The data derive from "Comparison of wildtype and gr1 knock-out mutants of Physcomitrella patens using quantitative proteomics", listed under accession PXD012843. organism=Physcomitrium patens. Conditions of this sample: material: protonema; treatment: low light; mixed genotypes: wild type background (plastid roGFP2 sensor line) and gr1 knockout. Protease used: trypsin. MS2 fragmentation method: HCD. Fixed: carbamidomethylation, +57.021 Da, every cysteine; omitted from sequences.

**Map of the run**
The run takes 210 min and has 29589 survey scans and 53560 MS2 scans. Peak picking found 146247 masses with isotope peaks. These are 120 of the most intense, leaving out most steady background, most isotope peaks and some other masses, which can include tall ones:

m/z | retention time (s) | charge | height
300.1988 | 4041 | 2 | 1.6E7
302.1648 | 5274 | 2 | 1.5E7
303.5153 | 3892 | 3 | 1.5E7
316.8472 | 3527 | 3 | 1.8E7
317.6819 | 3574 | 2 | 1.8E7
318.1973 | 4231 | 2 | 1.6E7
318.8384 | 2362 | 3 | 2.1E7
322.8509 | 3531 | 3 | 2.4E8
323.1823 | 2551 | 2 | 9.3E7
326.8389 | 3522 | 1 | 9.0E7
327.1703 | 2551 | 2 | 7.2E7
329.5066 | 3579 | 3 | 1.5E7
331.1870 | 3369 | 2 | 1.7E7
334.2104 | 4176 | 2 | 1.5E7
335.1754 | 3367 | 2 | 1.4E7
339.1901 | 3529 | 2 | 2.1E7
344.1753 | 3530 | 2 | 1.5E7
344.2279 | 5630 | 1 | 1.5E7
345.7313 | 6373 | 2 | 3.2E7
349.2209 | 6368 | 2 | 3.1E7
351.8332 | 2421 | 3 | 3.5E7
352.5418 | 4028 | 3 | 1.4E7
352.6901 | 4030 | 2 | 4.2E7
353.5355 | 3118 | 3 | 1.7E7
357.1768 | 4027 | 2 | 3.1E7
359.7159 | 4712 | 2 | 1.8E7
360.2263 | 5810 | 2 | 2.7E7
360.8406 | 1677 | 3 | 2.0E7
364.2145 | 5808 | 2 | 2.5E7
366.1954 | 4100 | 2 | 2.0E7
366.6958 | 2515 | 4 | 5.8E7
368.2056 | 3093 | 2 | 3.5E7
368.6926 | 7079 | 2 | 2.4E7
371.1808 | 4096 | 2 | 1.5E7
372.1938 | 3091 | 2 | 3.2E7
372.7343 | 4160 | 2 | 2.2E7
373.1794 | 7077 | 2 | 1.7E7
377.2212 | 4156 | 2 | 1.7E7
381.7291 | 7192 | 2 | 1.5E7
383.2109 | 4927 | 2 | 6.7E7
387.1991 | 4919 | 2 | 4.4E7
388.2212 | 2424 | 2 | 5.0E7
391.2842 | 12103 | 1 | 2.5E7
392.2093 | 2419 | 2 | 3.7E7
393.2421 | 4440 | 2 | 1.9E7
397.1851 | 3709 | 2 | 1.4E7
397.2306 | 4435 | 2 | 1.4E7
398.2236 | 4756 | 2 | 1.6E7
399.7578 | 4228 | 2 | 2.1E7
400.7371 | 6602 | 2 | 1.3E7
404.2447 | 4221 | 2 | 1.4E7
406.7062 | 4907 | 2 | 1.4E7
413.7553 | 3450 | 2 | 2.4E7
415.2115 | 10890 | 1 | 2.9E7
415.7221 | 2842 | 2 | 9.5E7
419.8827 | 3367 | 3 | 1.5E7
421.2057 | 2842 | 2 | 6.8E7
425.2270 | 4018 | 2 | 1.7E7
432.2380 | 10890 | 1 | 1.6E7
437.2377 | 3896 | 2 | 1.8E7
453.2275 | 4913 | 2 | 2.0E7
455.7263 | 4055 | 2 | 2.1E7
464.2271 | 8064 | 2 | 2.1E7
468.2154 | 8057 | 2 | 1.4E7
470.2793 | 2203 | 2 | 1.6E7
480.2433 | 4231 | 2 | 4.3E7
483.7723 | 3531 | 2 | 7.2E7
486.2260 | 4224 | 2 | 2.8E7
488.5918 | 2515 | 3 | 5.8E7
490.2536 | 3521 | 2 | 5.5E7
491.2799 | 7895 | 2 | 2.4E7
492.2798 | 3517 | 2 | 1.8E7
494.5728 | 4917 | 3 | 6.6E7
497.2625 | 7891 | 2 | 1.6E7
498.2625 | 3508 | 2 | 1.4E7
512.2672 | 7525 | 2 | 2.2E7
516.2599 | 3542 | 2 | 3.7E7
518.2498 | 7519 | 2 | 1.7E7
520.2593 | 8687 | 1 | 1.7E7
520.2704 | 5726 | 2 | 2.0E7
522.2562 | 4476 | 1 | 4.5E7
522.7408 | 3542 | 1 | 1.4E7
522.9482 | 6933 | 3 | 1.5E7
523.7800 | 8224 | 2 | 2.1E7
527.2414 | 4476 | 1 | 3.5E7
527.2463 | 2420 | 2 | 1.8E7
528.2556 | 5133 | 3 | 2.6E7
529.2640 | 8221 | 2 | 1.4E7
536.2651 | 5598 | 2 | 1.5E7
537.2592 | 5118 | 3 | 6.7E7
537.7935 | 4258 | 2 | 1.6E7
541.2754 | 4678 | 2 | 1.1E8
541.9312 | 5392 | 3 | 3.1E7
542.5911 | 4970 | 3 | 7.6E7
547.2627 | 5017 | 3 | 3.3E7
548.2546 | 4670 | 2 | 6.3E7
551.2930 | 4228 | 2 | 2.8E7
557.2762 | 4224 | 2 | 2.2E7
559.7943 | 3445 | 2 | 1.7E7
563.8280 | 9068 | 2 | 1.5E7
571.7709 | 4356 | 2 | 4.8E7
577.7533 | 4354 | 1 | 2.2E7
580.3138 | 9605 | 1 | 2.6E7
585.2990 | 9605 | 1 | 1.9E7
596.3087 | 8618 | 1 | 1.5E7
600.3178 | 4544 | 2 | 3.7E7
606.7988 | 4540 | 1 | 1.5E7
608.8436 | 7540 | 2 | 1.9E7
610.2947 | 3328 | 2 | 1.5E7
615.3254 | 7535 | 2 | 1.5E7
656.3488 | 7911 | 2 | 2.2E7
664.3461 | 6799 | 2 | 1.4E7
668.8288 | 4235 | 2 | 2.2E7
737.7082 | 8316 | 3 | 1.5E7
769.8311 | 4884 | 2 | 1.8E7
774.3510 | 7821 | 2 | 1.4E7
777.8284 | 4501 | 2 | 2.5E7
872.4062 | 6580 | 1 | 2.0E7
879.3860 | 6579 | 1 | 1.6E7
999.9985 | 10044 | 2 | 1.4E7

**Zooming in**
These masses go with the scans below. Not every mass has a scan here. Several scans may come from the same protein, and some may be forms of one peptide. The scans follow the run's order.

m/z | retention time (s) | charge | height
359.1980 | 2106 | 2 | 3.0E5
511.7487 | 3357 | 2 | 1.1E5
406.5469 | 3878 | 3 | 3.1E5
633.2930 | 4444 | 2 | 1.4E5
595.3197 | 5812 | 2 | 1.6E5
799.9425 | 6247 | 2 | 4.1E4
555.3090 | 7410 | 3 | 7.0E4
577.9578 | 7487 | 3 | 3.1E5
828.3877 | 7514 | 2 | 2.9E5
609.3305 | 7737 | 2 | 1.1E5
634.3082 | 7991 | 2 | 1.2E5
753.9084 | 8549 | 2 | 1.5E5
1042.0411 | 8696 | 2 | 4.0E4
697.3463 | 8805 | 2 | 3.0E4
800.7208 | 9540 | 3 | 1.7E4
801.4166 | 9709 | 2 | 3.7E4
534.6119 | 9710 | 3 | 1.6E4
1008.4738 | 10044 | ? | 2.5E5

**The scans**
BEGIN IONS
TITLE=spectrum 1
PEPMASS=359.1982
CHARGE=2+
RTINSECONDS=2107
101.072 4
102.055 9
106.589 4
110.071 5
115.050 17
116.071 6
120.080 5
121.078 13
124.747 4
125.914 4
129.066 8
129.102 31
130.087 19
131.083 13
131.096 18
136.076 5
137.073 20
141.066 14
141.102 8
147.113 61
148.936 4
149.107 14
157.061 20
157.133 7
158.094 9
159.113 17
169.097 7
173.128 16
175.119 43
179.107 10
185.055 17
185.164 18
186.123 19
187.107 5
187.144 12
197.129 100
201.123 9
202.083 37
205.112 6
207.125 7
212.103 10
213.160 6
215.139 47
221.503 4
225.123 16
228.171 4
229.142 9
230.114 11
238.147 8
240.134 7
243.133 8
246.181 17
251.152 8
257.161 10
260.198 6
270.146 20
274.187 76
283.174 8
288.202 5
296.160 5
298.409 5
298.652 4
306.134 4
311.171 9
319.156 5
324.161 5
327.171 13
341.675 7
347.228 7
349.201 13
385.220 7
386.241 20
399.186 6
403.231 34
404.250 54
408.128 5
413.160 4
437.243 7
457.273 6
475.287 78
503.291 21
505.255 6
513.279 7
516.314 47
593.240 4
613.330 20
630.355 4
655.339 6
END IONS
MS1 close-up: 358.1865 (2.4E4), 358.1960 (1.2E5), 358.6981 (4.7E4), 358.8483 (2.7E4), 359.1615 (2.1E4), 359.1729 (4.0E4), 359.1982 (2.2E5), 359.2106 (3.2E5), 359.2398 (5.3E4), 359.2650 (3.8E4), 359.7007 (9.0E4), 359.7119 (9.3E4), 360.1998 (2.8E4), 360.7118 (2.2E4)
Leading candidate: GGSLEVR
Confidence: 0.60
Alternatives: none
Explained peaks:
m/z 175.119: y1
m/z 274.187: y2
m/z 403.231: y3
m/z 516.314: y4
m/z 115.050: b2
m/z 202.083: b3
m/z 158.094: y1-17
m/z 257.161: y2-17
m/z 385.220: y3-18
m/z 102.055: E immonium

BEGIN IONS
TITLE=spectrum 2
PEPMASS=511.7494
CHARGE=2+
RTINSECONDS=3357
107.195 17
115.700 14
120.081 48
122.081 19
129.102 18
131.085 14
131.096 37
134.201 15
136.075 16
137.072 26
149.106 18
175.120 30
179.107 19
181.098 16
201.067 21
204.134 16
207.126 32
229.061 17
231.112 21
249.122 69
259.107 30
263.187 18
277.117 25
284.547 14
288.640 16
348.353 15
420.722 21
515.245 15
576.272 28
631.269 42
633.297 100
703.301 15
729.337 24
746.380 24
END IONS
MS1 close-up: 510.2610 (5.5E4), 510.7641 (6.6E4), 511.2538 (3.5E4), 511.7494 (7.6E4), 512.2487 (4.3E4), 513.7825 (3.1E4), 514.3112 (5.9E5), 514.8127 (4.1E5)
Leading candidate: EFIGSGEQR
Confidence: 0.95
Alternatives: none
Explained peaks:
m/z 175.120: y1
m/z 576.272: y5
m/z 288.640: y5(2+)
m/z 633.297: y6
m/z 746.380: y7
m/z 277.117: b2
m/z 259.107: b2-18
m/z 249.122: a2
m/z 120.081: F immonium

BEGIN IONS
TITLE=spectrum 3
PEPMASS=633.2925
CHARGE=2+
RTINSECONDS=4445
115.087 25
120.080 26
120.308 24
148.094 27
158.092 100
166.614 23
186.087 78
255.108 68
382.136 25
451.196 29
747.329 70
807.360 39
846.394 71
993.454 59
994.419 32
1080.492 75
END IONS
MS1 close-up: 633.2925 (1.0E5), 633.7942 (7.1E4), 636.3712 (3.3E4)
Leading candidate: NASFVDEEAGAR
Confidence: 0.90
Alternatives: none
Explained peaks:
m/z 747.329: y7
m/z 846.394: y8
m/z 993.454: y9
m/z 1080.492: y10
m/z 186.087: b2
m/z 255.108: b3-18
m/z 158.092: a2
m/z 120.080: F immonium

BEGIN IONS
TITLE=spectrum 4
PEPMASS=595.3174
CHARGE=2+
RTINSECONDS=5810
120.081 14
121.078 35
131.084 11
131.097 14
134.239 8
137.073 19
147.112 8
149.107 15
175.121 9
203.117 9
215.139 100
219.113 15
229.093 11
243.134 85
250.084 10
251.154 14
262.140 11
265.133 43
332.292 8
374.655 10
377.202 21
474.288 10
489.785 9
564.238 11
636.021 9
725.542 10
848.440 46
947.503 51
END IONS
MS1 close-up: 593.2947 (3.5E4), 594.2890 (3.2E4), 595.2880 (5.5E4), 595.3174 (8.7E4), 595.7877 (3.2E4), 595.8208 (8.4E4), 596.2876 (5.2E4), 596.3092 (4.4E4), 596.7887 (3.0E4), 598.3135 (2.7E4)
Leading candidate: LEVGSETVIDK
Confidence: 0.75
Alternatives: none
Explained peaks:
m/z 147.112: y1
m/z 262.140: y2
m/z 474.288: y4
m/z 848.440: y8
m/z 947.503: y9
m/z 243.134: b2
m/z 215.139: a2

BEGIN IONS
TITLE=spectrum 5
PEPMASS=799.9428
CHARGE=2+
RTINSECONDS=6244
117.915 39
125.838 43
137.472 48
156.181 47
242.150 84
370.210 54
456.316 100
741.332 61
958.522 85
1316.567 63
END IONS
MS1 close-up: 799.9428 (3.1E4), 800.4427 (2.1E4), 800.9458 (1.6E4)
Leading candidate: LQQASLTGESQPVLK
Confidence: 0.90
Alternatives: none
Explained peaks:
m/z 456.316: y4
m/z 958.522: y9
m/z 242.150: b2
m/z 370.210: b3

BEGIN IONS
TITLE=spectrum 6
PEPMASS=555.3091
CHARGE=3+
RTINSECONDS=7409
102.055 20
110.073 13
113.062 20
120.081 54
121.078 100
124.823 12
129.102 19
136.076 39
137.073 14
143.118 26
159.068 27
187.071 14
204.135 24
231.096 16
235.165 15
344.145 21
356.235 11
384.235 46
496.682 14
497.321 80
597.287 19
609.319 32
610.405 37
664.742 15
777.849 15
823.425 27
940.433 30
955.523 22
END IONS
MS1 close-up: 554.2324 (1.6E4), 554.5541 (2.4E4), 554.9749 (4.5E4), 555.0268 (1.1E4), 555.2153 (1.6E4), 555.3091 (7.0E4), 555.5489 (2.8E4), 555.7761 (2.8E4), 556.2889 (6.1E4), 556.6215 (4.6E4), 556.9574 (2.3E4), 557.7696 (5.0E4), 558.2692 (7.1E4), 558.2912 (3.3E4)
Leading candidate: RQVILTEDVEYLGK selected as M+1
Confidence: 0.99
Alternatives: none
Explained peaks:
m/z 204.135: y2
m/z 609.319: y5
m/z 823.425: y7
m/z 384.235: b3
m/z 497.321: b4
m/z 610.405: b5
m/z 356.235: b6(2+)
m/z 955.523: b8
m/z 129.102: y1-18
m/z 231.096: int. TE
m/z 344.145: int. EDV
m/z 102.055: E immonium
m/z 136.076: Y immonium

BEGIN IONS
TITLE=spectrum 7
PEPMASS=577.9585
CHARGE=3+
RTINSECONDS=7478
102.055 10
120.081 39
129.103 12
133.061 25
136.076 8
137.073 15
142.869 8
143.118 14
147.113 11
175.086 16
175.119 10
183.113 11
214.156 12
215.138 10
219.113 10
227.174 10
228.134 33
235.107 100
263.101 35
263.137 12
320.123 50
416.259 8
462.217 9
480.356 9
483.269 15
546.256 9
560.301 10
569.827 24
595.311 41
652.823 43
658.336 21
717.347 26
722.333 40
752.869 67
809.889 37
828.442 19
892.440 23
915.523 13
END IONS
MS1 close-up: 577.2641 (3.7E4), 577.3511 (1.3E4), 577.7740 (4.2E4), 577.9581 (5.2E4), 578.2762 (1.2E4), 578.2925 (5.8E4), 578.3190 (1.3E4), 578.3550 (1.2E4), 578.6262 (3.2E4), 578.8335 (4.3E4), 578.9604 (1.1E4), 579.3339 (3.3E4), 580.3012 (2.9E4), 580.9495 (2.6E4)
Leading candidate: INAEDAFQGFRPGPGR
Confidence: 0.90
Alternatives: none
Explained peaks:
m/z 175.119: y1
m/z 483.269: y5
m/z 595.311: y11(2+)
m/z 652.823: y12(2+)
m/z 717.347: y13(2+)
m/z 752.869: y14(2+)
m/z 809.889: y15(2+)
m/z 228.134: b2
m/z 102.055: E immonium
m/z 120.081: F immonium

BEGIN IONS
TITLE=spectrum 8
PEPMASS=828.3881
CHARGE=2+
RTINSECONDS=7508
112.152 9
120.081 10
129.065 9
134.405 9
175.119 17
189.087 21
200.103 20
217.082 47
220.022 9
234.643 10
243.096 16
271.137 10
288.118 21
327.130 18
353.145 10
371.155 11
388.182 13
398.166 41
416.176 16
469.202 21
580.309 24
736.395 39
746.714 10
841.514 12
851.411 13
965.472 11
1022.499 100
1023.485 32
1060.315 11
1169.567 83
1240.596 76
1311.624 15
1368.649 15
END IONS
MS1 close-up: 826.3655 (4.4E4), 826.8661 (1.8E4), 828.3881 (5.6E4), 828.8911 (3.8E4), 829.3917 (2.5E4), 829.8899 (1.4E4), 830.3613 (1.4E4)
Leading candidate: SEAGAAFGNDGVYLER
Confidence: 0.99
Alternatives: none
Explained peaks:
m/z 175.119: y1
m/z 580.309: y4
m/z 736.395: y6
m/z 851.411: y7
m/z 965.472: y8
m/z 1022.499: y9
m/z 1169.567: y10
m/z 1240.596: y11
m/z 1311.624: y12
m/z 1368.649: y13
m/z 217.082: b2
m/z 288.118: b3
m/z 416.176: b5
m/z 327.130: b4-18
m/z 398.166: b5-18
m/z 469.202: b6-18
m/z 189.087: a2
m/z 388.182: a5
m/z 129.065: int. AG
m/z 200.103: int. AGA
m/z 271.137: int. AGAA
m/z 120.081: F immonium

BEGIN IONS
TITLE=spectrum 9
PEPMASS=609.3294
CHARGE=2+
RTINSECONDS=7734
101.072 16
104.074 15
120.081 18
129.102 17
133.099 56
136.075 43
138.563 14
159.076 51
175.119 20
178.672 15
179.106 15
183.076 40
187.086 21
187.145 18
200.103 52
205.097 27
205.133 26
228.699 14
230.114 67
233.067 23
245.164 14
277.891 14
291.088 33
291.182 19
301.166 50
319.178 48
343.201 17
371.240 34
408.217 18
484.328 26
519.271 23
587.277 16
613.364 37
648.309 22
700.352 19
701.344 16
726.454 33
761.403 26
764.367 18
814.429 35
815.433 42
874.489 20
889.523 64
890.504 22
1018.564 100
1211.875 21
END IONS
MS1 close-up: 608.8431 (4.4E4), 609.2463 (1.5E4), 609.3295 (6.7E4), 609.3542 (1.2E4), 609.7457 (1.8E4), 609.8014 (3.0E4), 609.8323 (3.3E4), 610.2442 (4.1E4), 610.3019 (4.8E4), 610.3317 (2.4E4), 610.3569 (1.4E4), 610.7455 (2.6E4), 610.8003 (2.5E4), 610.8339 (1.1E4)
Leading candidate: AQEYIELPVR
Confidence: 0.99
Alternatives: none
Explained peaks:
m/z 175.119: y1
m/z 371.240: y3
m/z 484.328: y4
m/z 613.364: y5
m/z 726.454: y6
m/z 889.523: y7
m/z 1018.564: y8
m/z 200.103: b2
m/z 183.076: b2-17
m/z 587.277: b5-18
m/z 101.072: Q immonium
m/z 136.075: Y immonium

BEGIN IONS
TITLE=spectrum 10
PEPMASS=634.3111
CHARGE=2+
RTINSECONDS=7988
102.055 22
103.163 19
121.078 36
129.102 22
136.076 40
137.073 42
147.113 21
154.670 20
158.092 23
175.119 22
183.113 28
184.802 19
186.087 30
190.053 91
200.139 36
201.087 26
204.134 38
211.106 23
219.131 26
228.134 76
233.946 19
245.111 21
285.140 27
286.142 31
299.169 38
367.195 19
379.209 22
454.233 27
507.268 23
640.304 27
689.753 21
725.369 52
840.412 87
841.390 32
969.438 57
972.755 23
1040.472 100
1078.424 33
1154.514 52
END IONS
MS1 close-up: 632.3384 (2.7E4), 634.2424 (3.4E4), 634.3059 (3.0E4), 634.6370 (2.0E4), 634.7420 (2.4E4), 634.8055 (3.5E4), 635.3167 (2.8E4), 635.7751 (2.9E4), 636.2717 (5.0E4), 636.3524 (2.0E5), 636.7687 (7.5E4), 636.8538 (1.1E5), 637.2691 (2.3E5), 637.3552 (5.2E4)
Leading candidate: INAEDAFQGFR
Confidence: 0.99
Alternatives: none
Explained peaks:
m/z 175.119: y1
m/z 379.209: y3
m/z 507.268: y4
m/z 725.369: y6
m/z 840.412: y7
m/z 969.438: y8
m/z 1040.472: y9
m/z 1154.514: y10
m/z 228.134: b2
m/z 299.169: b3
m/z 158.092: y1-17
m/z 211.106: b2-17
m/z 200.139: a2
m/z 186.087: int. NA
m/z 201.087: int. AE
m/z 102.055: E immonium

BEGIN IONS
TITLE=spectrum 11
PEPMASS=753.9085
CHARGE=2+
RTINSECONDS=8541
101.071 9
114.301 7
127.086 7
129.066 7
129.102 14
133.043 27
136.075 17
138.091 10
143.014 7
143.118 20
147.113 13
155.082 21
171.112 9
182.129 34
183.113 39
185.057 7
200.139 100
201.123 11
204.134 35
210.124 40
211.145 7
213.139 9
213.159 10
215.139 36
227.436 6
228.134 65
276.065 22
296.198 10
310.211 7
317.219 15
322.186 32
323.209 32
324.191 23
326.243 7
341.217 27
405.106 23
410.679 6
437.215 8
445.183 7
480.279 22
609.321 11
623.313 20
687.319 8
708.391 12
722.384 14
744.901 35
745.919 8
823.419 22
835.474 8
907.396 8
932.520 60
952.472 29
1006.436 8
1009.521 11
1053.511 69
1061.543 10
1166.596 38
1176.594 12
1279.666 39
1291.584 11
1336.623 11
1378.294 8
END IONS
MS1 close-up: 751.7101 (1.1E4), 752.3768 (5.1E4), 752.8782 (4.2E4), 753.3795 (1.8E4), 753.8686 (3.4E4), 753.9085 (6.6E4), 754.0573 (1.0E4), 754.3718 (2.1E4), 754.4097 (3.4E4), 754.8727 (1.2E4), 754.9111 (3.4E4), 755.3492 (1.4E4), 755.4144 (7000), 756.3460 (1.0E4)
Leading candidate: QVILTEDVEYLGK
Confidence: 0.99
Alternatives: none
Explained peaks:
m/z 147.113: y1
m/z 204.134: y2
m/z 317.219: y3
m/z 480.279: y4
m/z 609.321: y5
m/z 708.391: y6
m/z 823.419: y7
m/z 1053.511: y9
m/z 1166.596: y10
m/z 1279.666: y11
m/z 228.134: b2
m/z 341.217: b3
m/z 129.102: y1-18
m/z 210.124: b2-18
m/z 323.209: b3-18
m/z 324.191: b3-17
m/z 1009.521: b9-18
m/z 101.071: a1
m/z 200.139: a2
m/z 744.901: p-18(2+)
m/z 143.118: int. LG-28
m/z 171.112: int. LG
m/z 213.159: int. VI
m/z 215.139: int. LT
m/z 326.243: int. VIL
m/z 136.075: Y immonium

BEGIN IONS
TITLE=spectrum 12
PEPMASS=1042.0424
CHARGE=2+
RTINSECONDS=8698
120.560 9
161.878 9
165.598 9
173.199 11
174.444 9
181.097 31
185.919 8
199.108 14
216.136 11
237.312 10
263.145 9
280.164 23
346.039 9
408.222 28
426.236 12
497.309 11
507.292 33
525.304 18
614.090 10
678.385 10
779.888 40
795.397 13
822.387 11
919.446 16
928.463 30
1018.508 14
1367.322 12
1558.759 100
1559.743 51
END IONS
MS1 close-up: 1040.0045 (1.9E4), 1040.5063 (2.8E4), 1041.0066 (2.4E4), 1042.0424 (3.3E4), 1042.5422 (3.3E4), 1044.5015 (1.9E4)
Leading candidate: AGVPTVPGSEGLVQSTEEAVR
Confidence: 0.90
Alternatives: none
Explained peaks:
m/z 919.446: y8
m/z 1018.508: y9
m/z 1558.759: y15
m/z 779.888: y15(2+)
m/z 928.463: y18(2+)
m/z 426.236: b5
m/z 525.304: b6
m/z 408.222: b5-18
m/z 507.292: b6-18
m/z 497.309: a6
m/z 181.097: int. PT-18
m/z 199.108: int. PT

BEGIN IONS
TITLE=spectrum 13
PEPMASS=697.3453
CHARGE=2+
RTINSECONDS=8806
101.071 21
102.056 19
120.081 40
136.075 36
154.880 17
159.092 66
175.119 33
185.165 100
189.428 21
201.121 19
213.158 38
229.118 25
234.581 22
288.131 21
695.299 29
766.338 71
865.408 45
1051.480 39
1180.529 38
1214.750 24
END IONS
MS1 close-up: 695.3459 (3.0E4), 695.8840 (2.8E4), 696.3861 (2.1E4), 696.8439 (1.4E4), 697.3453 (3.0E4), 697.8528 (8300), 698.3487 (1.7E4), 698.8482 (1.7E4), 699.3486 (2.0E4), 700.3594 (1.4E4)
Leading candidate: IVEWVAEDFER selected as M+1
Confidence: 0.99
Alternatives: none
Explained peaks:
m/z 175.119: y1
m/z 695.299: y5
m/z 766.338: y6
m/z 865.408: y7
m/z 1051.480: y8
m/z 1180.529: y9
m/z 213.158: b2
m/z 185.165: a2
m/z 229.118: int. VE
m/z 102.056: E immonium
m/z 120.081: F immonium
m/z 159.092: W immonium

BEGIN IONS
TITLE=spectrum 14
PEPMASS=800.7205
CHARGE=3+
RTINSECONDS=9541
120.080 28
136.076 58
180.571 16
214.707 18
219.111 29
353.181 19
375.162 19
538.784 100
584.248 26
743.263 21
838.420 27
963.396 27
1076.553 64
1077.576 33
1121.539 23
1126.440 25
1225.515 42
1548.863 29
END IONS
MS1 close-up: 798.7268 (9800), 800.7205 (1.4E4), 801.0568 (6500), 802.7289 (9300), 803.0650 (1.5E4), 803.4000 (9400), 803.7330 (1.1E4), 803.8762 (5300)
Leading candidate: MDSHIYTDYVVPPSYDSLLGK
Confidence: 0.90
Alternatives: none
Explained peaks:
m/z 1076.553: y10
m/z 538.784: y10(2+)
m/z 584.248: b5
m/z 963.396: b8
m/z 1126.440: b9
m/z 1225.515: b10
m/z 136.076: Y immonium

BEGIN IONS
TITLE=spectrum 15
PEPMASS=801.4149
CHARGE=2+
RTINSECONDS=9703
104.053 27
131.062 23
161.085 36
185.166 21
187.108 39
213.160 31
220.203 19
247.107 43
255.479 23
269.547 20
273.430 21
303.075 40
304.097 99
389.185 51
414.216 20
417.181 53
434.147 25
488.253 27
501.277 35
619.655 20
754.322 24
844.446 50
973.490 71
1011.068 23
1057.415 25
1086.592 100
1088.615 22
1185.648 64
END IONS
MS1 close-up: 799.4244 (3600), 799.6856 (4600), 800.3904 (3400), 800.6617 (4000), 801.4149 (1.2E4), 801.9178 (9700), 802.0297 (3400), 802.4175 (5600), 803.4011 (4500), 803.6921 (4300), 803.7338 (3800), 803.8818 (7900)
Leading candidate: MGDIVLETLEASRPA
Confidence: 0.99
Alternatives: none
Explained peaks:
m/z 187.108: y2
m/z 501.277: y5
m/z 844.446: y8
m/z 973.490: y9
m/z 1086.592: y10
m/z 1185.648: y11
m/z 304.097: b3
m/z 417.181: b4
m/z 414.216: y8-17(2+)
m/z 389.185: a4
m/z 185.166: int. IV-28
m/z 213.160: int. IV
m/z 104.053: M immonium

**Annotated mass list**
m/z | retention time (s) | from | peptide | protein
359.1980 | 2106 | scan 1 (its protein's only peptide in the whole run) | GGSLEVR (uncertain) | UDP-glucuronate 4-epimerase (A0A7I4C034), if the peptide is right (rests on one peptide)
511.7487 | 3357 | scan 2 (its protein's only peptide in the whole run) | EFIGSGEQR | LysM domain-containing protein (A0A2K1J9Q5) (rests on one peptide)
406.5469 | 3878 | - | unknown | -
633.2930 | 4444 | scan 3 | NASFVDEEAGAR | Hydroxymethylglutaryl-CoA synthase (A9T7U1)
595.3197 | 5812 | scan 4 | LEVGSETVIDK (uncertain) | Hydroxymethylglutaryl-CoA synthase (A9T7U1), if the peptide is right
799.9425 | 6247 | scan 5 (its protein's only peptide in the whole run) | LQQASLTGESQPVLK | P-type Ca(2+) transporter (A0A2K1L7J6) (rests on one peptide)
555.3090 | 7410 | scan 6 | RQVILTEDVEYLGK selected as M+1 | Large ribosomal subunit protein bL9c (A0A2K1L6Y2)
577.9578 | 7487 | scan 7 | INAEDAFQGFRPGPGR | Biotin carboxylase (A0A2K1IFI4)
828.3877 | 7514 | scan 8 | SEAGAAFGNDGVYLER | Biotin carboxylase (A0A2K1IFI4)
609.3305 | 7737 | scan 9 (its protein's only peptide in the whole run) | AQEYIELPVR | J domain-containing protein (A9TIY0) (rests on one peptide)
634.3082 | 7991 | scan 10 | INAEDAFQGFR | Biotin carboxylase (A0A2K1IFI4)
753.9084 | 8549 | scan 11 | QVILTEDVEYLGK | Large ribosomal subunit protein bL9c (A0A2K1L6Y2)
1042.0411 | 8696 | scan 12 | AGVPTVPGSEGLVQSTEEAVR | Biotin carboxylase (A0A2K1IFI4)
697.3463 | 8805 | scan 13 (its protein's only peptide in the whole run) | IVEWVAEDFER selected as M+1 | PpRpoA2 (rests on one peptide)
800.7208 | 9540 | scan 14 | MDSHIYTDYVVPPSYDSLLGK | Biotin carboxylase (A0A2K1IFI4)
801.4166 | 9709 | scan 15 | MGDIVLETLEASRPA | 3-isopropylmalate dehydrogenase (A0A2K1IMW2)
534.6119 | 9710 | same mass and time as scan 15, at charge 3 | MGDIVLETLEASRPA | 3-isopropylmalate dehydrogenase (A0A2K1IMW2)
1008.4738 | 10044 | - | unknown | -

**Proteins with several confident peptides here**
- Scans 6 and 11: 2 peptides of Large ribosomal subunit protein bL9c (PHYPA_000220, A0A2K1L6Y2). These scans cover residues 58-71 of its 206 residues.
- Scans 7, 8, 10, 12 and 14: 5 peptides of Biotin carboxylase (LOC112276517, A0A2K1IFI4). These scans cover residues 210-230, 270-285, 423-438 and 452-472 of its 553 residues.